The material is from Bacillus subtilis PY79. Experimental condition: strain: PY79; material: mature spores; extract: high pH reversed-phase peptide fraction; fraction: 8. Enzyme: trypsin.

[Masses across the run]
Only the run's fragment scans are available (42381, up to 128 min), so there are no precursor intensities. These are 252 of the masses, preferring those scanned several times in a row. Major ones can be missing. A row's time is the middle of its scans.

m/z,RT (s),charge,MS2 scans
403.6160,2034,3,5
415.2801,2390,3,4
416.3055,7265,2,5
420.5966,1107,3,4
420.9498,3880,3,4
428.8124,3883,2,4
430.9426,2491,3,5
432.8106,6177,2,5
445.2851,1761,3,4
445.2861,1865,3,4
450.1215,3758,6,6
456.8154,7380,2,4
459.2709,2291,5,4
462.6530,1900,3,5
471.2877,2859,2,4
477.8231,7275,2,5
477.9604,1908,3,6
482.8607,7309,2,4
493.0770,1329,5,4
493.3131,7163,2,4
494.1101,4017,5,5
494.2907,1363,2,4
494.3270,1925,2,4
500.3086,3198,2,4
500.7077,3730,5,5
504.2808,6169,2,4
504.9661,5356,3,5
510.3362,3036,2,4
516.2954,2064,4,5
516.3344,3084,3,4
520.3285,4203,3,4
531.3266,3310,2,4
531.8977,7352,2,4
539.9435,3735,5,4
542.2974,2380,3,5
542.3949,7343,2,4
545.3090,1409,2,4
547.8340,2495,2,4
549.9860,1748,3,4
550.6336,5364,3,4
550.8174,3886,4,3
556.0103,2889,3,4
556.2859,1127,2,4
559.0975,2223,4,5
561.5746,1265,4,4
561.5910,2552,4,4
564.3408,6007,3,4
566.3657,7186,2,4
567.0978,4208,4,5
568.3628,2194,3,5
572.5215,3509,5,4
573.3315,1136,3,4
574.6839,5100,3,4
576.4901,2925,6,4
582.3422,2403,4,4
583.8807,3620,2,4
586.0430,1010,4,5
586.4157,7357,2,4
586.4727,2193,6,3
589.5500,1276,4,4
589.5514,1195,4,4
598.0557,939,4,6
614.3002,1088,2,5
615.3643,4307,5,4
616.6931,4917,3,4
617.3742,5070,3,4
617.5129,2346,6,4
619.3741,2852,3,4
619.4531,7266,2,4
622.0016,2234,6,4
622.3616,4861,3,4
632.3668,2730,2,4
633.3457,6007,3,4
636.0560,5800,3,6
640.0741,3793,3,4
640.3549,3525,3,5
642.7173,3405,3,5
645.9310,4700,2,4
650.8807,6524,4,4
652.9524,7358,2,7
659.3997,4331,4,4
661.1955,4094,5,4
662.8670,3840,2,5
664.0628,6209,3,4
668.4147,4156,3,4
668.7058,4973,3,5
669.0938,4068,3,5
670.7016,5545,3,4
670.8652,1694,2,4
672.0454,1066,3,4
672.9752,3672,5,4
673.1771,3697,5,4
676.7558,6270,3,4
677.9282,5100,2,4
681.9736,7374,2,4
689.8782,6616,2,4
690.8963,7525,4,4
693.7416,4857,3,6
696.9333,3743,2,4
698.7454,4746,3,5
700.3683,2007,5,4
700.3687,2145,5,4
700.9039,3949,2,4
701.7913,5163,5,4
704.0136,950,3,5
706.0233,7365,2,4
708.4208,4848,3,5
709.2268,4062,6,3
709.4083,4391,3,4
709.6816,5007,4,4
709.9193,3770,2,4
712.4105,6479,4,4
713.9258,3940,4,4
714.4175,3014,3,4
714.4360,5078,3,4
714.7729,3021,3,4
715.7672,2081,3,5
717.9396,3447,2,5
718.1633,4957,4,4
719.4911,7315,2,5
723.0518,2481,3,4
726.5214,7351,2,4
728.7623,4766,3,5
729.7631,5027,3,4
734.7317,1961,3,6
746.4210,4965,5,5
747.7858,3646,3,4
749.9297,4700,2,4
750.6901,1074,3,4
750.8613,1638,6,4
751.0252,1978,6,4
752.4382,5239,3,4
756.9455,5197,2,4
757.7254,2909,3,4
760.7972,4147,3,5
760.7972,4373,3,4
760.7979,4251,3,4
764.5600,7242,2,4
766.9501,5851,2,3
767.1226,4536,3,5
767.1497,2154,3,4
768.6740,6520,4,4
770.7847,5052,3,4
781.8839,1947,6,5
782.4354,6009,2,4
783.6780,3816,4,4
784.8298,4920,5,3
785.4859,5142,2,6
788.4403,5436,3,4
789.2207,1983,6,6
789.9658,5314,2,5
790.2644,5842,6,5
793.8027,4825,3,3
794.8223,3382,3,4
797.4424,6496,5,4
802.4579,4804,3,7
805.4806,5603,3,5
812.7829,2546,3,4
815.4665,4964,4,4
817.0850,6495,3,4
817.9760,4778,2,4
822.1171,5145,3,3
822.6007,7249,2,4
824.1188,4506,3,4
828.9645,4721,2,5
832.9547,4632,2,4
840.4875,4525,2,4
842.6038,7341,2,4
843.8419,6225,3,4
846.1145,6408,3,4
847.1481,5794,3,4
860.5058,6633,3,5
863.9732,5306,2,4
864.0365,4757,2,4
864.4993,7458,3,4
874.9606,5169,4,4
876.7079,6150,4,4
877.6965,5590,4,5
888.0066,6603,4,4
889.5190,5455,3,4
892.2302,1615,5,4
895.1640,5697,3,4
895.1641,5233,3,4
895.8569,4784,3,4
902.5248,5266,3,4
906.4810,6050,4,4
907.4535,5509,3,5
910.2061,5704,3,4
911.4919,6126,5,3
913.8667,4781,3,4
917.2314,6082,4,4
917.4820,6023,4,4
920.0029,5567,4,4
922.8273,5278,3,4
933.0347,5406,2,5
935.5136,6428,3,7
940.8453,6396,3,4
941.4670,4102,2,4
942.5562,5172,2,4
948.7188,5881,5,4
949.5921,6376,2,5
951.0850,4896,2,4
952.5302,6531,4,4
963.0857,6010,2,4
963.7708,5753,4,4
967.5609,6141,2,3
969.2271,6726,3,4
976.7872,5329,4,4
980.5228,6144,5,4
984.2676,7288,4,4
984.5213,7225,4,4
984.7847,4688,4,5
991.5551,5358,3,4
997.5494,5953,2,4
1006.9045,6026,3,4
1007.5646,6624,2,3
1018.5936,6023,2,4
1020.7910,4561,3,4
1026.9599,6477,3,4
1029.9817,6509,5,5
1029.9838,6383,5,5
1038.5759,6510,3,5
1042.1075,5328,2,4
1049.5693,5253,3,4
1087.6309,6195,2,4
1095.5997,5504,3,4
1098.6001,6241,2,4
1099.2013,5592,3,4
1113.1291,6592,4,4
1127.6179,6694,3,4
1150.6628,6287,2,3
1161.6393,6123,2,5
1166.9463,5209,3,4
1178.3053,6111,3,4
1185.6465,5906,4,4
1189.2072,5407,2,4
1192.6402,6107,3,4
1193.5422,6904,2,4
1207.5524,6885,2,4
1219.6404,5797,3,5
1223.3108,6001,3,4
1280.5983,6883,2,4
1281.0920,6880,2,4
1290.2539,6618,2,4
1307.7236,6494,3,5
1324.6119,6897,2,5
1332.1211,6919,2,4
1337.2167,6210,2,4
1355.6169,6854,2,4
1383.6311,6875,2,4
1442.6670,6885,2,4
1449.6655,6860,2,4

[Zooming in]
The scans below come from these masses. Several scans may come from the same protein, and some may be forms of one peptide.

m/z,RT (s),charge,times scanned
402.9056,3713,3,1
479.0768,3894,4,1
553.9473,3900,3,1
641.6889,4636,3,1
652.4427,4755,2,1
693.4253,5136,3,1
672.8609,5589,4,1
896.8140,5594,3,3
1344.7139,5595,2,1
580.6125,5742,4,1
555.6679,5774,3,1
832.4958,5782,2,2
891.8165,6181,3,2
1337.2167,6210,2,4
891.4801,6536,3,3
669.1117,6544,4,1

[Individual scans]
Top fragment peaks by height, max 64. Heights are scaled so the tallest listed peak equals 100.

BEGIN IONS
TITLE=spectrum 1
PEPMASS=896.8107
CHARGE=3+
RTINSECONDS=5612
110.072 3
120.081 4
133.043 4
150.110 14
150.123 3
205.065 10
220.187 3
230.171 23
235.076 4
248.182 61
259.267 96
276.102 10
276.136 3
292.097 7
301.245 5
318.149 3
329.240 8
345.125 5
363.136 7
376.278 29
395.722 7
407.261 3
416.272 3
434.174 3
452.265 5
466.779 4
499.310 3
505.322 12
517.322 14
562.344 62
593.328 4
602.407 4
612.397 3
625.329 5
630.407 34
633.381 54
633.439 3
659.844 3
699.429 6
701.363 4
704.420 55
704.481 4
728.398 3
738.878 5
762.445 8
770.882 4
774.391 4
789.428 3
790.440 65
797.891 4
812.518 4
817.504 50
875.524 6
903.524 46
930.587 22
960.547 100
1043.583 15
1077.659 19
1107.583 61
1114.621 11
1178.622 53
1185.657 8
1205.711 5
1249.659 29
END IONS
Fragment assignments:
ion	m/z
y1	376.278
y2	505.322
y3	562.344
y4	633.381
y5	704.420
y6	817.504
y7	930.587
y8	1077.659
y10	1205.711
b1	329.240
b2	416.272
b3	517.322
b4	630.407
b5	790.440
b6	903.524
b7	960.547
b8	1107.583
b9	1178.622
b10	1249.659
b3-H2O	499.310
b4-H2O	612.397
b8-CH4SO	1043.583
b9-CH4SO	1114.621
b10-CH4SO	1185.657
a1	301.245
a5	762.445
a6	875.524
int(GM[+15.9949])	205.065
int(SM[+15.9949])	235.076
int(GM[+15.9949]A)	276.102
int(GAF)	276.136
int(SM[+15.9949]G)	292.097
int(IGM[+15.9949])	318.149
int(ASM[+15.9949]G)	363.136
F immonium	120.081
C(cam) immonium	133.043
whole tag	230.171
Leading candidate: [+229.1629]-VSTIC[+57.0215]IGM[+15.9949]AASM[+15.9949]GAFLLAAGEK[+229.1629]
Chance of being right: 99%

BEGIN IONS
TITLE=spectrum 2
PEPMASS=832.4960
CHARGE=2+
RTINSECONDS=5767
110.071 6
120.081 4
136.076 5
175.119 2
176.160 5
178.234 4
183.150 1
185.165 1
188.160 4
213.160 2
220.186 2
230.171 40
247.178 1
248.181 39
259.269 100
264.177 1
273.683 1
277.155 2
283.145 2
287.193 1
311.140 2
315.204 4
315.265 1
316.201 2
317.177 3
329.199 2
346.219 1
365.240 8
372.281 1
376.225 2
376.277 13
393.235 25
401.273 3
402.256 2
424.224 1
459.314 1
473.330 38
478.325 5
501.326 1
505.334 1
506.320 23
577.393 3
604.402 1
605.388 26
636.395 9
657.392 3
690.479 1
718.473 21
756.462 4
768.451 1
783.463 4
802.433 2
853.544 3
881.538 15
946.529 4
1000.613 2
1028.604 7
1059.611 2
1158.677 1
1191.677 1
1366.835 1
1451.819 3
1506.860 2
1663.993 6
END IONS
Fragment assignments:
ion	m/z
y1	376.277
y2	473.330
y3	636.395
y4	783.463
y5	946.529
y6	1059.611
y7	1158.677
b1	393.235
b2	506.320
b3	605.388
b4	718.473
b5	881.538
b6	1028.604
b7	1191.677
a1	365.240
a2	478.325
a3	577.393
a4	690.479
a5	853.544
a6	1000.613
precursor	1663.993
int(IV-CO)	185.165
int(IV)	213.160
int(LY)	277.155
int(YF-CO)	283.145
int(YF)	311.140
int(VLY)	376.225
int(LYF)	424.224
F immonium	120.081
Y immonium	136.076
whole tag	230.171
Leading candidate: [+229.1629]-YIVLYFYPK[+229.1629]
Chance of being right: 99%

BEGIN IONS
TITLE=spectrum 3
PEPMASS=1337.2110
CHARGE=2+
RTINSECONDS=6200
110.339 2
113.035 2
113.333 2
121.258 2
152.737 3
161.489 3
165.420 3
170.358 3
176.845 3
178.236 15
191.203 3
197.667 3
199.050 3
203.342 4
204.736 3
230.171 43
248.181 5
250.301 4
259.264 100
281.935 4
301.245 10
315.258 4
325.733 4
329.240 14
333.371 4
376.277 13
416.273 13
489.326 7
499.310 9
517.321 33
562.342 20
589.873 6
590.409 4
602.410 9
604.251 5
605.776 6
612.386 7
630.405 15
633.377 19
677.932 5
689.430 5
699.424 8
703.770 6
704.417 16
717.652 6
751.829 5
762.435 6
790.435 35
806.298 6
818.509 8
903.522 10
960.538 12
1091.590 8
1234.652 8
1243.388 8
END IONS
Fragment assignments:
ion	m/z
y1	376.277
y3	562.342
y4	633.377
y5	704.417
b1	329.240
b2	416.273
b3	517.321
b4	630.405
b5	790.435
b6	903.522
b7	960.538
b8	1091.590
b3-H2O	499.310
a1	301.245
a3	489.326
a4	602.410
whole tag	230.171
Leading candidate: [+229.1629]-VSTIC[+57.0215]IGMAASM[+15.9949]GAFLLAAGEK[+229.1629] at M+1
Chance of being right: 90%
Close rivals: [+229.1629]-VSTIC[+57.0215]IGM[+15.9949]AASMGAFLLAAGEK[+229.1629] at M+1, 5%

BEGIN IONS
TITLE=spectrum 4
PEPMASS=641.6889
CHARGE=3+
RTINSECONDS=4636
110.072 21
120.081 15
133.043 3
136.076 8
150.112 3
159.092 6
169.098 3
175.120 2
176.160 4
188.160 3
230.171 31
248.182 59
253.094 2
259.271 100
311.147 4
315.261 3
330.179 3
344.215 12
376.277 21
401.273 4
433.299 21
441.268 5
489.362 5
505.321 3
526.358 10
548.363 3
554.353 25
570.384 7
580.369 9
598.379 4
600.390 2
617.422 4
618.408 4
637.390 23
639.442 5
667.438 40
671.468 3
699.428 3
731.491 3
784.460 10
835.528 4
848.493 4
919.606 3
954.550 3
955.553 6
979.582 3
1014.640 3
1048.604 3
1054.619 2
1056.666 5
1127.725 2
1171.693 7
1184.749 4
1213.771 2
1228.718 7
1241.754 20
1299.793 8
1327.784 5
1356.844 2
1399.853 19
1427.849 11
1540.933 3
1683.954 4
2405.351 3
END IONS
Fragment assignments:
ion	m/z
y1	376.277
y2	433.299
y3	580.369
y4	637.390
y5	784.460
b1	344.215
b2	441.268
b3	554.353
b4	667.438
b6	835.528
b8	979.582
a3	526.358
a4	639.442
F immonium	120.081
C(cam) immonium	133.043
whole tag	230.171
Leading candidate: [+229.1629]-NPIIPASGC[+57.0215]FGFGK[+229.1629]
Chance of being right: 99%

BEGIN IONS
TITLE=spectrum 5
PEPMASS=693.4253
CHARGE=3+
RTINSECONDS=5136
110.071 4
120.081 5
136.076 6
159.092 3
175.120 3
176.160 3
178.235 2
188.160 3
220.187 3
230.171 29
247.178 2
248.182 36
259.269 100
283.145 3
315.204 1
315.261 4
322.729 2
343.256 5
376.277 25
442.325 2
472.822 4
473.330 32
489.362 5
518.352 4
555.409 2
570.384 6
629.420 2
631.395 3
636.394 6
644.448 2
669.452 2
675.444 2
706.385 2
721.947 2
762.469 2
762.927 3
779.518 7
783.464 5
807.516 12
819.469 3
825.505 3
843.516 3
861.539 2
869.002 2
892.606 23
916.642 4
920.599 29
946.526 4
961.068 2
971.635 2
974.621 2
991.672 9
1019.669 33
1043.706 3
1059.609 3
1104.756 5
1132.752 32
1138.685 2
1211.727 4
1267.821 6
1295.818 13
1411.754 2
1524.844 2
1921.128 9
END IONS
Against scan 2, this peptide measures about 414.28 Da heavier. Recurring here: scan 2's y1, y2, y3, y4, y5 and y6. Shifted by that mass: that scan's b1 to 807.516 (b3 here), b2 to 920.599 (b4 here), b3 to 1019.669 (b5 here), b4 to 1132.752 (b6 here), b5 to 1295.818 (b7 here).
Fragment assignments:
ion	m/z
y1	376.277
y2	473.330
y3	636.394
y4	783.464
y5	946.526
y6	1059.609
b2	644.448
b2++	322.729
b3	807.516
b4	920.599
b5	1019.669
b6	1132.752
b7	1295.818
b8++	721.947
a3	779.518
a4	892.606
a5	991.672
a6	1104.756
a7	1267.821
F immonium	120.081
Y immonium	136.076
whole tag	230.171
Leading candidate: [+229.1629]-GK[+229.1629]YIVLYFYPK[+229.1629]
Chance of being right: 99%

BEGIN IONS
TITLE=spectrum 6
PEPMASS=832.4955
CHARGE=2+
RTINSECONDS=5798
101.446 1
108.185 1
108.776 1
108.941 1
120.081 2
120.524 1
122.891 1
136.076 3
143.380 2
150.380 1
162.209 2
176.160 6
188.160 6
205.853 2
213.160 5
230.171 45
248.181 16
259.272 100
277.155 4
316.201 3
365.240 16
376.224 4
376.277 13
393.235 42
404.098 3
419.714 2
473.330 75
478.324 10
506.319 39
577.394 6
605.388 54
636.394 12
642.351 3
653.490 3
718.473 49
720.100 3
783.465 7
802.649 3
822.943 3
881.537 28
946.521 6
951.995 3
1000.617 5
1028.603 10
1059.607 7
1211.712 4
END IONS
Same precursor as scan 2. Shared peaks include scan 2's b5, b6, y1, y2, y3, y4, y5 and y6.
Fragment assignments:
ion	m/z
y1	376.277
y2	473.330
y3	636.394
y4	783.465
y5	946.521
y6	1059.607
b1	393.235
b2	506.319
b3	605.388
b4	718.473
b5	881.537
b6	1028.603
a1	365.240
a2	478.324
a3	577.394
a6	1000.617
int(IV)	213.160
int(LY)	277.155
int(VLY)	376.224
F immonium	120.081
Y immonium	136.076
whole tag	230.171
Leading candidate: [+229.1629]-YIVLYFYPK[+229.1629]
Chance of being right: 99%

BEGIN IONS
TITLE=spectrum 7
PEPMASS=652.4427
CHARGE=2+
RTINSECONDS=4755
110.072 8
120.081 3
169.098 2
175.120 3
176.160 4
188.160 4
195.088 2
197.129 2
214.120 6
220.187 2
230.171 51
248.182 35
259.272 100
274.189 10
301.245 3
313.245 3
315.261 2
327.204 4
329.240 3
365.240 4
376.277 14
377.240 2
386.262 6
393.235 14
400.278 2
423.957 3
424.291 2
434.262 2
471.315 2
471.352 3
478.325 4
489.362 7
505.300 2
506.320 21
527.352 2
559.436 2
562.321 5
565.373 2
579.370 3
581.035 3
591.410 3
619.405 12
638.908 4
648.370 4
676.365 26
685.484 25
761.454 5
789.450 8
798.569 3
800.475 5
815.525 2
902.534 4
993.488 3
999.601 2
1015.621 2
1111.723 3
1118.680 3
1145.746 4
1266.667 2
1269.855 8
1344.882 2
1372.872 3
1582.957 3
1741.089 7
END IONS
Fragment assignments:
ion	m/z
y1	376.277
y2	489.362
y4	685.484
y5	798.569
b1	393.235
b2	506.320
b3	619.405
b5	815.525
y2-H2O	471.352
a1	365.240
a2	478.325
a3	591.410
whole tag	230.171
Leading candidate: [+229.1629]-YLIPVIK[+229.1629]
Chance of being right: 99%

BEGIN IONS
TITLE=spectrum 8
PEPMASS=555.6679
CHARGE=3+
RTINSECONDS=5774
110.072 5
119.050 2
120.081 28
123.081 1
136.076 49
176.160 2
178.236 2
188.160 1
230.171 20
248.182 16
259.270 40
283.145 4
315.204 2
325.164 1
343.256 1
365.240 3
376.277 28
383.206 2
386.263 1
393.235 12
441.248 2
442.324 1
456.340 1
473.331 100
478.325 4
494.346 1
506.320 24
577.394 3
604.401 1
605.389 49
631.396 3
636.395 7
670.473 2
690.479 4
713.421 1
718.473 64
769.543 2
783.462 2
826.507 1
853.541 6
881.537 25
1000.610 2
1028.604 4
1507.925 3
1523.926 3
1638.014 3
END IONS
Fragment assignments:
ion	m/z
y1	376.277
y2	473.331
y3	636.395
y4	783.462
b1	393.235
b2	506.320
b3	605.389
b4	718.473
b5	881.537
b6	1028.604
a1	365.240
a2	478.325
a3	577.394
a4	690.479
a5	853.541
a6	1000.610
F immonium	120.081
Y immonium	136.076
whole tag	230.171
Leading candidate: [+229.1629]-YIVLYFYPK[+229.1629] at M+1
Chance of being right: 99%

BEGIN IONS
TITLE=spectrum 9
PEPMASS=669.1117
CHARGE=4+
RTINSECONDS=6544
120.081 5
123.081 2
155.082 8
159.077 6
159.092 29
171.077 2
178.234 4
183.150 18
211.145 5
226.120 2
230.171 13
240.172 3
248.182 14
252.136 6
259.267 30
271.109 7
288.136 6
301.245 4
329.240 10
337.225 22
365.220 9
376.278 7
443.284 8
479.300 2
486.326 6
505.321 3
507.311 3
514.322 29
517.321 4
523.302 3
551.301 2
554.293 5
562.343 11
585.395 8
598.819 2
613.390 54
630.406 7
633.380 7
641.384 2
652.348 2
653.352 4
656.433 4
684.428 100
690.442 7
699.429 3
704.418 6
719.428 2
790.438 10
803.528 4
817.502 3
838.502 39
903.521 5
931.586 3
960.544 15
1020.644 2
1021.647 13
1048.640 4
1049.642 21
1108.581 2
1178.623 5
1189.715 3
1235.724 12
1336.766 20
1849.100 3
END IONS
Fragment assignments:
ion	m/z
y1	376.278
y2	505.321
y3	562.343
y4	633.380
y5	704.418
y6	817.502
y11	1336.766
b1	329.240
b3	517.321
b4	630.406
b5	790.438
b6	903.521
b7	960.544
b9	1178.623
a1	301.245
F immonium	120.081
whole tag	230.171
Leading candidate: [+229.1629]-VSTIC[+57.0215]IGM[+15.9949]AASMGAFLLAAGEK[+229.1629] at M+1
Chance of being right: 98%

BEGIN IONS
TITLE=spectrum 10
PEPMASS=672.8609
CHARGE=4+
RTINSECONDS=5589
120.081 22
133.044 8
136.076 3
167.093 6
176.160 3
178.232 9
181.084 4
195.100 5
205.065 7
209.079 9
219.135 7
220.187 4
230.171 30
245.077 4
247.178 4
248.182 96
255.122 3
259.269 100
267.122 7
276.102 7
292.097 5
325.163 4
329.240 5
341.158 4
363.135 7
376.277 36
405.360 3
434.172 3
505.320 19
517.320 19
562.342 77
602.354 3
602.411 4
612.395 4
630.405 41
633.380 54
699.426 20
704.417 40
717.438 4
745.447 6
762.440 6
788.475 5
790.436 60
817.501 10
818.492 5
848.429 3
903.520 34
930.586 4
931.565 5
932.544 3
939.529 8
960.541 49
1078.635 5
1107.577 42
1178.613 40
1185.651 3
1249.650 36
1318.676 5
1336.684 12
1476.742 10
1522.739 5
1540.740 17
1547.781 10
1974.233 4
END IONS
The same neutral mass as scan 1, in a different charge state and at about the same time. Recurring here: scan 1's b10, y1, y2, y3, y4, y5, y6 and y7.
Fragment assignments:
ion	m/z
y1	376.277
y2	505.320
y3	562.342
y4	633.380
y5	704.417
y6	817.501
y7	930.586
b1	329.240
b3	517.320
b4	630.405
b5	790.436
b6	903.520
b7	960.541
b8	1107.577
b9	1178.613
b10	1249.650
b11	1336.684
b13	1540.740
b4-H2O	612.395
b10-CH4SO	1185.651
b11-H2O	1318.676
b13-CH4SO	1476.742
b13-H2O	1522.739
b14-CH4SO	1547.781
a4	602.411
a5	762.440
a7	932.544
int(GM[+15.9949])	205.065
int(GM[+15.9949]A)	276.102
int(SM[+15.9949]G)	292.097
int(ASM[+15.9949]G)	363.135
F immonium	120.081
C(cam) immonium	133.044
whole tag	230.171
Leading candidate: [+229.1629]-VSTIC[+57.0215]IGM[+15.9949]AASM[+15.9949]GAFLLAAGEK[+229.1629]
Chance of being right: 99%

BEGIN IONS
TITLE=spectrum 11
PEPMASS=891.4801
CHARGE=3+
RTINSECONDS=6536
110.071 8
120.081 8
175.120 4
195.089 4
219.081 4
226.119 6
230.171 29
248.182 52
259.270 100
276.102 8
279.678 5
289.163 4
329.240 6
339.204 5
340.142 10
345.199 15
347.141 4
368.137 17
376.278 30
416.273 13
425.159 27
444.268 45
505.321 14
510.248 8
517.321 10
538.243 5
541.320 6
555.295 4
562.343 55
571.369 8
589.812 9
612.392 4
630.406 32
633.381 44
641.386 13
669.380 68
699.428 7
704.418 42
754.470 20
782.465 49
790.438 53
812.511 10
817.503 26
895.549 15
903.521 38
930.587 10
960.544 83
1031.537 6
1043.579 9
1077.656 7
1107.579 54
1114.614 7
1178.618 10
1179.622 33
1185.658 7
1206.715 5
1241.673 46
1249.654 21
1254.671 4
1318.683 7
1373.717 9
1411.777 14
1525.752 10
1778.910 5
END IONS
Against scan 1, this peptide measures about 15.99 Da lighter. Shared peaks include scan 1's y1, y2, y3, y4, y5, y6, y7 and y8.
Fragment assignments:
ion	m/z
y1	376.278
y2	505.321
y3	562.343
y4	633.381
y5	704.418
y6	817.503
y7	930.587
y8	1077.656
b1	329.240
b2	416.273
b3	517.321
b4	630.406
b5	790.438
b6	903.521
b7	960.544
b8	1107.579
b9	1178.618
b10	1249.654
b4-H2O	612.392
b8-CH4SO	1043.579
b9-CH4SO	1114.614
b10-CH4SO	1185.658
b11-H2O	1318.683
int(M[+15.9949]A)	219.081
int(GM[+15.9949]A)	276.102
int(GM[+15.9949]AA)	347.141
F immonium	120.081
whole tag	230.171
Leading candidate: [+229.1629]-VSTIC[+57.0215]IGM[+15.9949]AASMGAFLLAAGEK[+229.1629]
Chance of being right: 99%

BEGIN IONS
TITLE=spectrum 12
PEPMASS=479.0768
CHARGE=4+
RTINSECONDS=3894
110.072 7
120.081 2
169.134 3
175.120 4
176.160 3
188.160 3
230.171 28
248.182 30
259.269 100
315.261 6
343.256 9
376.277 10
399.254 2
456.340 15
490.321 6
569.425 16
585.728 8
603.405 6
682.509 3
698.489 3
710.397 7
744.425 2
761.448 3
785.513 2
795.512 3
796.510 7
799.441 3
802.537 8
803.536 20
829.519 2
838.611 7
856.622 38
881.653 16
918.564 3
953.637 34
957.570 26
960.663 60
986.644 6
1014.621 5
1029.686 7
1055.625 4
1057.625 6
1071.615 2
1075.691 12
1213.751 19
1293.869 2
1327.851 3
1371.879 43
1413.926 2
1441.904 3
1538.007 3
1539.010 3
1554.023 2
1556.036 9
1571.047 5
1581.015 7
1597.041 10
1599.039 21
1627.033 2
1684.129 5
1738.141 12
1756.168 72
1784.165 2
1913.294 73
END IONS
Fragment assignments:
ion	m/z
y1	376.277
y2	490.321
y3	603.405
y4	960.663
y5	1075.691
y9	1571.047
b1	343.256
b2	456.340
b3	569.425
b4	682.509
b5	838.611
b6	953.637
y7-NH3	1327.851
y9-NH3	1554.023
b7-NH3	1293.869
a1	315.261
precursor	1913.294
whole tag	230.171
Leading candidate: [+229.1629]-ILLLRDK[+229.1629]LNK[+229.1629]
Chance of being right: 99%

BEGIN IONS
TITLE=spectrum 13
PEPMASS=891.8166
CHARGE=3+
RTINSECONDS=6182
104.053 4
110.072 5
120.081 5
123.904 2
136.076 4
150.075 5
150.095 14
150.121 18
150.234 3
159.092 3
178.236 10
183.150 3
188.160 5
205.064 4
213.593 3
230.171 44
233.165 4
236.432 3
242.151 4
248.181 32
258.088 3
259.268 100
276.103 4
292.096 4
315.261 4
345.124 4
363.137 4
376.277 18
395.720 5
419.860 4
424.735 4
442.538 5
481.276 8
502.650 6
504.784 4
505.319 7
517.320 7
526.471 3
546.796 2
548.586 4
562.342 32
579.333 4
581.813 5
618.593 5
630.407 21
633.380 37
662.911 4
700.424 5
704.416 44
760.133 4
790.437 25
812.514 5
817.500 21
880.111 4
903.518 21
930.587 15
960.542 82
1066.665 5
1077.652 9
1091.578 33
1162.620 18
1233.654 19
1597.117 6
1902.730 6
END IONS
Fragment assignments:
ion	m/z
y1	376.277
y2	505.319
y3	562.342
y4	633.380
y5	704.416
y6	817.500
y7	930.587
y8	1077.652
b3	517.320
b4	630.407
b5	790.437
b6	903.518
b7	960.542
b8	1091.578
b9	1162.620
b10	1233.654
int(M[+15.9949]G)	205.064
int(M[+15.9949]GA)	276.103
int(SM[+15.9949]G)	292.096
int(ASM[+15.9949]G)	363.137
M immonium	104.053
F immonium	120.081
whole tag	230.171
Leading candidate: [+229.1629]-VSTIC[+57.0215]IGMAASM[+15.9949]GAFLLAAGEK[+229.1629] at M+1
Chance of being right: 99%

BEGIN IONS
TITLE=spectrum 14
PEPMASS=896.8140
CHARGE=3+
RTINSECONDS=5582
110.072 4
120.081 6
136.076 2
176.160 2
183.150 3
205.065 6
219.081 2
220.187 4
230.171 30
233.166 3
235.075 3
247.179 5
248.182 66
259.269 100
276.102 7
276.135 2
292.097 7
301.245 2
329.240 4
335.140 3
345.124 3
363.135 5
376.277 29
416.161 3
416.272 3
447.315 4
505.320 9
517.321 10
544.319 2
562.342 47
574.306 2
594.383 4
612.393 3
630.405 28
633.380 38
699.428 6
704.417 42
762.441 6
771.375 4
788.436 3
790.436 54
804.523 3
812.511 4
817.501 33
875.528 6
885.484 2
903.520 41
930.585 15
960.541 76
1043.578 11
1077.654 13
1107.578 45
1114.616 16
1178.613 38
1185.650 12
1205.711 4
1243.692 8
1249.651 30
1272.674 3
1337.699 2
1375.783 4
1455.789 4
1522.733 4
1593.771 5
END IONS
Same neutral mass as scan 10, at another charge and at about the same time. Recurring here: scan 10's b10, y1, y2, y3, y4, y5, y6 and y7.
Fragment assignments:
ion	m/z
y1	376.277
y2	505.320
y3	562.342
y4	633.380
y5	704.417
y6	817.501
y7	930.585
y8	1077.654
y10	1205.711
b1	329.240
b2	416.272
b3	517.321
b4	630.405
b5	790.436
b6	903.520
b7	960.541
b8	1107.578
b9	1178.613
b10	1249.651
y12-CH4SO	1375.783
b4-H2O	612.393
b8-CH4SO	1043.578
b9-CH4SO	1114.616
b10-CH4SO	1185.650
b13-H2O	1522.733
b14-H2O	1593.771
a1	301.245
a5	762.441
a6	875.528
int(GM[+15.9949])	205.065
int(M[+15.9949]A)	219.081
int(SM[+15.9949])	235.075
int(GM[+15.9949]A)	276.102
int(GAF)	276.135
int(SM[+15.9949]G)	292.097
int(ASM[+15.9949]G)	363.135
F immonium	120.081
whole tag	230.171
Leading candidate: [+229.1629]-VSTIC[+57.0215]IGM[+15.9949]AASM[+15.9949]GAFLLAAGEK[+229.1629]
Chance of being right: 99%

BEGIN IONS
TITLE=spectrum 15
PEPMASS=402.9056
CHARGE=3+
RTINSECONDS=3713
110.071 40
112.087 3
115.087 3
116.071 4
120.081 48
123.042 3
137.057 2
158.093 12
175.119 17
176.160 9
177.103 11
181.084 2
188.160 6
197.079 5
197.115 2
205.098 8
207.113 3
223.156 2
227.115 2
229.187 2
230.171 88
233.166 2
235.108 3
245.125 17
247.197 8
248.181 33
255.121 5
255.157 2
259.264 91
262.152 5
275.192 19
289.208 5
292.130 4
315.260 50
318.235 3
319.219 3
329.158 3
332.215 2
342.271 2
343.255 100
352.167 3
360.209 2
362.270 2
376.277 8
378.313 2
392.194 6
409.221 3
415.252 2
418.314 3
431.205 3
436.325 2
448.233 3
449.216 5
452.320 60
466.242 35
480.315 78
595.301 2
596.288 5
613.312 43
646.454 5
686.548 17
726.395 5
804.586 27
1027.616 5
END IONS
Fragment assignments:
ion	m/z
y1	175.119
y2	262.152
y3	409.221
y4	466.242
y5	613.312
y6	726.395
b1	343.255
b2	480.315
y1-NH3	158.093
y2-NH3	245.125
y3-NH3	392.194
y4-H2O	448.233
y4-NH3	449.216
y5-H2O	595.301
y5-NH3	596.288
a1	315.260
a2	452.320
int(FG-CO)	177.103
int(FG)	205.098
int(FS-CO)	207.113
int(FS)	235.108
int(GFS)	292.130
int(FGF)	352.167
H immonium	110.071
R-NH3 immonium	112.087
F immonium	120.081
whole tag	230.171
Leading candidate: [+229.1629]-IHIFGFSR at M+1
Chance of being right: 99%

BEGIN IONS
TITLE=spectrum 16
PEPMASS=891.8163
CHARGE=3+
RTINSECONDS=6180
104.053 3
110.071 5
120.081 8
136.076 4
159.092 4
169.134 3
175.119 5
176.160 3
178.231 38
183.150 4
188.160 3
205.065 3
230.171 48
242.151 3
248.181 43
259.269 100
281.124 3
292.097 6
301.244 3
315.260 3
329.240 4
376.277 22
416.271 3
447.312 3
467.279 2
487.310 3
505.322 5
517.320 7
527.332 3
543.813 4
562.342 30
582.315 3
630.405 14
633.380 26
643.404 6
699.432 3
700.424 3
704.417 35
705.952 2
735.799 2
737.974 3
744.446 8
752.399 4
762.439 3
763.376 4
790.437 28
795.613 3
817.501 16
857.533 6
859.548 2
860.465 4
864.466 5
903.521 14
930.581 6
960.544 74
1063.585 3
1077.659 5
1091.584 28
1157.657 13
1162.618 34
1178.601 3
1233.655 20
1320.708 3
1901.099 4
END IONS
Fragment assignments:
ion	m/z
y1	376.277
y2	505.322
y3	562.342
y4	633.380
y5	704.417
y6	817.501
y7	930.581
y8	1077.659
b1	329.240
b2	416.271
b3	517.320
b4	630.405
b5	790.437
b6	903.521
b7	960.544
b8	1091.584
b9	1162.618
b10	1233.655
y2-H2O	487.310
a1	301.244
a5	762.439
a8	1063.585
int(M[+15.9949]G)	205.065
int(SM[+15.9949]G)	292.097
M immonium	104.053
F immonium	120.081
whole tag	230.171
Leading candidate: [+229.1629]-VSTIC[+57.0215]IGMAASM[+15.9949]GAFLLAAGEK[+229.1629] at M+1
Chance of being right: 99%

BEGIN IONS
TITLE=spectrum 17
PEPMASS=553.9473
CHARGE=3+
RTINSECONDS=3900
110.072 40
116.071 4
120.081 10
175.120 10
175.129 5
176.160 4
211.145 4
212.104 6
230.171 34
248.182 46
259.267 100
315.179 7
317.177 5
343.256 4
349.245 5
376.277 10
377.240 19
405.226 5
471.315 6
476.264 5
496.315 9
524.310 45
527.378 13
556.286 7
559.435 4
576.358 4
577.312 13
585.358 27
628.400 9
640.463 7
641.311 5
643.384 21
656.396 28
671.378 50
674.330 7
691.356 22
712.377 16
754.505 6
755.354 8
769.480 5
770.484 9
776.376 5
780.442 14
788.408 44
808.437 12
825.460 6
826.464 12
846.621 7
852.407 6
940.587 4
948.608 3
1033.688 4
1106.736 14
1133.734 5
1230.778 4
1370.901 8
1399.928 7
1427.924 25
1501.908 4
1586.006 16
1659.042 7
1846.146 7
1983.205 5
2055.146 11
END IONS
Fragment assignments:
ion	m/z
y1	175.120
y5	641.311
y6	755.354
y7	852.407
b1	377.240
b2	524.310
b3	671.378
b4	808.437
y3-CH4SO	405.226
y4-CH4SO	476.264
y5-CH4SO	577.312
y6-CH4SO	691.356
y7-CH4SO	788.408
a1	349.245
a2	496.315
a3	643.384
a4	780.442
H immonium	110.072
F immonium	120.081
whole tag	230.171
Leading candidate: [+229.1629]-FFFHPNTAM[+15.9949]FR
Chance of being right: 99%

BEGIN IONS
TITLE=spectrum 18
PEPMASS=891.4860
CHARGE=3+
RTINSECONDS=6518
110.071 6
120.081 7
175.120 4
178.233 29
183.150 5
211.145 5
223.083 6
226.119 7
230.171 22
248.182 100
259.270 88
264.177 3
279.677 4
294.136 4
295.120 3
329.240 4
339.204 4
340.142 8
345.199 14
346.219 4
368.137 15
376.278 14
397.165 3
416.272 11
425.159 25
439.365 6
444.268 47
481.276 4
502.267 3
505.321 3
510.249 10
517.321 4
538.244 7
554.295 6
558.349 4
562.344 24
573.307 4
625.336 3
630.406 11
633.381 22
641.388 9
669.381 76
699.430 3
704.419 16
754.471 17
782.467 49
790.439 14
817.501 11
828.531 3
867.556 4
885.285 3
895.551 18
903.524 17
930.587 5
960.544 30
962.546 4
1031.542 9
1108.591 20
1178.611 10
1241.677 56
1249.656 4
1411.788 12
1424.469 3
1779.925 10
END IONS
The same precursor as scan 11 and at about the same time. Shared peaks include scan 11's b10, y1, y2, y3, y4, y5, y6 and y7.
Fragment assignments:
ion	m/z
y1	376.278
y2	505.321
y3	562.344
y4	633.381
y5	704.419
y6	817.501
y7	930.587
b1	329.240
b2	416.272
b3	517.321
b4	630.406
b5	790.439
b6	903.524
b7	960.544
b9	1178.611
b10	1249.656
F immonium	120.081
whole tag	230.171
Leading candidate: [+229.1629]-VSTIC[+57.0215]IGM[+15.9949]AASMGAFLLAAGEK[+229.1629]
Chance of being right: 90%

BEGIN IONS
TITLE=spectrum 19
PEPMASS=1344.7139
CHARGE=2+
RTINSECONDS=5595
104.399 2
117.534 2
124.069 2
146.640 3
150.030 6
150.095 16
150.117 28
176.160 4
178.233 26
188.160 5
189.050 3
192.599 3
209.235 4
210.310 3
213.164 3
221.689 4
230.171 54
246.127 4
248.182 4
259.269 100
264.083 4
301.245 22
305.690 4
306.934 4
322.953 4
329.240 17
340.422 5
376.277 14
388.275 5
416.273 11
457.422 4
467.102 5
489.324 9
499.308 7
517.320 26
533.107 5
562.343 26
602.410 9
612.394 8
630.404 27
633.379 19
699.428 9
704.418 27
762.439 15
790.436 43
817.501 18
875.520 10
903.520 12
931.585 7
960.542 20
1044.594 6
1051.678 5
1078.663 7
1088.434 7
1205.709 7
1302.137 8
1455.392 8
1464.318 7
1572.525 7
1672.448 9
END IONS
The same neutral mass as scan 10, in a different charge state and at about the same time. Recurring here: scan 10's b5, b6, b7, y1, y3, y4, y5 and y6.
Fragment assignments:
ion	m/z
y1	376.277
y3	562.343
y4	633.379
y5	704.418
y6	817.501
y10	1205.709
b1	329.240
b2	416.273
b3	517.320
b4	630.404
b5	790.436
b6	903.520
b7	960.542
b3-H2O	499.308
b4-H2O	612.394
a1	301.245
a2	388.275
a3	489.324
a4	602.410
a5	762.439
a6	875.520
whole tag	230.171
Leading candidate: [+229.1629]-VSTIC[+57.0215]IGM[+15.9949]AASM[+15.9949]GAFLLAAGEK[+229.1629]
Chance of being right: 99%

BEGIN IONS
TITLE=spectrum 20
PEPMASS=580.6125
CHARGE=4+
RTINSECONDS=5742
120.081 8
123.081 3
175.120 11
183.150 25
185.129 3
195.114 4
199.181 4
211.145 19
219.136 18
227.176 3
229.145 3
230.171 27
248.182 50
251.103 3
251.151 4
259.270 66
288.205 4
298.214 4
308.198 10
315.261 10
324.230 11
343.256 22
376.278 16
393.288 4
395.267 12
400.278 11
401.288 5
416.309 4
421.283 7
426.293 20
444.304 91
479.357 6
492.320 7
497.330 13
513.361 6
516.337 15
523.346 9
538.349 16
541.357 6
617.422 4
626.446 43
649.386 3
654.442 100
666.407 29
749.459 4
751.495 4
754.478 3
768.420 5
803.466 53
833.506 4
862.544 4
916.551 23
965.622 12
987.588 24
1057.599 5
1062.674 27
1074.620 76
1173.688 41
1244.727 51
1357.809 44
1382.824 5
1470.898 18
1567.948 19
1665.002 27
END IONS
Fragment assignments:
ion	m/z
y1	175.120
y2	288.205
y3	401.288
y4	538.349
y5	666.407
y6	803.466
y7	916.551
y8	987.588
y9	1074.620
y10	1173.688
y11	1244.727
y12	1357.809
y13	1470.898
y14	1567.948
y15	1665.002
b1	343.256
b2	444.304
b3	541.357
b4	654.442
b5	751.495
y5-NH3	649.386
y9-NH3	1057.599
b2-H2O	426.293
b3-H2O	523.346
a1	315.261
a2	416.309
a3	513.361
a4	626.446
int(PI-CO)	183.150
int(LA)	185.129
int(PP)	195.114
int(LL-CO)	199.181
int(PI)	211.145
int(LL)	227.176
int(LH)	251.151
int(LLA)	298.214
int(PIP)	308.198
int(PLL)	324.230
int(PLLA)	395.267
int(IPPL)	421.283
int(PPLLA)	492.320
whole tag	230.171
Leading candidate: [+229.1629]-LTPIPPLLAVSALHQHLIR at M+1
Chance of being right: 99%

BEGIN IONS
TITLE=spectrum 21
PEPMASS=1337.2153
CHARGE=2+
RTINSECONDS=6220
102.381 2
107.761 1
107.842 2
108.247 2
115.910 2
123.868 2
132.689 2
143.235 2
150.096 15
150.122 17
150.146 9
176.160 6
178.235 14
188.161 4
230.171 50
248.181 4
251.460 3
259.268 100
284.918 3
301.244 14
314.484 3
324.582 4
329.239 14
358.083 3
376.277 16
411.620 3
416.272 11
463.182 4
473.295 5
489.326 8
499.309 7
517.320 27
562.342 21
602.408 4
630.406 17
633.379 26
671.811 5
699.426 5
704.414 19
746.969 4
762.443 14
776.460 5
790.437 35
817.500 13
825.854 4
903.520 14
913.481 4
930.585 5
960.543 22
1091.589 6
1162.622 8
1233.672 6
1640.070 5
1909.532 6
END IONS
Fragment assignments:
ion	m/z
y1	376.277
y3	562.342
y4	633.379
y5	704.414
y6	817.500
y7	930.585
b1	329.239
b2	416.272
b3	517.320
b4	630.406
b5	790.437
b6	903.520
b7	960.543
b8	1091.589
b9	1162.622
b3-H2O	499.309
a1	301.244
a3	489.326
a4	602.408
a5	762.443
whole tag	230.171
Leading candidate: [+229.1629]-VSTIC[+57.0215]IGMAASM[+15.9949]GAFLLAAGEK[+229.1629] at M+1
Chance of being right: 99%

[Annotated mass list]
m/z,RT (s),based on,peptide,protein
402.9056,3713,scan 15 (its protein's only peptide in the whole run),[+229.1629]-IHIFGFSR at M+1,ytmA (rests on one peptide)
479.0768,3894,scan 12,[+229.1629]-ILLLRDK[+229.1629]LNK[+229.1629],clpP
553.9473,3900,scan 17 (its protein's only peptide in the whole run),[+229.1629]-FFFHPNTAM[+15.9949]FR,ypiP (rests on one peptide)
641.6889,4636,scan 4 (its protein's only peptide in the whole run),[+229.1629]-NPIIPASGC[+57.0215]FGFGK[+229.1629],pyrD (rests on one peptide)
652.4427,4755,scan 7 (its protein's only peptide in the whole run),[+229.1629]-YLIPVIK[+229.1629],gltA (rests on one peptide)
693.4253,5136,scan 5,[+229.1629]-GK[+229.1629]YIVLYFYPK[+229.1629],ygaF
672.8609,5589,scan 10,[+229.1629]-VSTIC[+57.0215]IGM[+15.9949]AASM[+15.9949]GAFLLAAGEK[+229.1629],clpP
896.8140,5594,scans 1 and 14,[+229.1629]-VSTIC[+57.0215]IGM[+15.9949]AASM[+15.9949]GAFLLAAGEK[+229.1629],clpP
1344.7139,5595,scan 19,[+229.1629]-VSTIC[+57.0215]IGM[+15.9949]AASM[+15.9949]GAFLLAAGEK[+229.1629],clpP
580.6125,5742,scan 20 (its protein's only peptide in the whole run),[+229.1629]-LTPIPPLLAVSALHQHLIR at M+1,gltA (rests on one peptide)
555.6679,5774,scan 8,[+229.1629]-YIVLYFYPK[+229.1629] at M+1,ygaF
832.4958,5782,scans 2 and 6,[+229.1629]-YIVLYFYPK[+229.1629],ygaF
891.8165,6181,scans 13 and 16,[+229.1629]-VSTIC[+57.0215]IGMAASM[+15.9949]GAFLLAAGEK[+229.1629] at M+1,clpP
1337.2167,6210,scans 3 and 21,[+229.1629]-VSTIC[+57.0215]IGMAASM[+15.9949]GAFLLAAGEK[+229.1629] at M+1,clpP
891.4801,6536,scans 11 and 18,[+229.1629]-VSTIC[+57.0215]IGM[+15.9949]AASMGAFLLAAGEK[+229.1629],clpP
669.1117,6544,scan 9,[+229.1629]-VSTIC[+57.0215]IGM[+15.9949]AASMGAFLLAAGEK[+229.1629] at M+1,clpP

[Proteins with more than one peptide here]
- Scans 1, 3, 9, 10, 11, 12, 13, 14, 16, 18, 19 and 21: 2 peptides of ATP-dependent Clp protease proteolytic subunit (clpP, P80244). These scans cover residues 88-109 and 143-152 of its 197 residues.
- Scans 2, 5, 6 and 8: 2 peptides of Peroxiredoxin Bcp (ygaF, Q796Y8). These scans cover residues 29-39 of its 157 residues.
- Scans 7 and 20: 2 peptides of Glutamate synthase [NADPH] large chain (gltA, P39812). These scans cover residues 478-484 and 626-644 of its 1520 residues.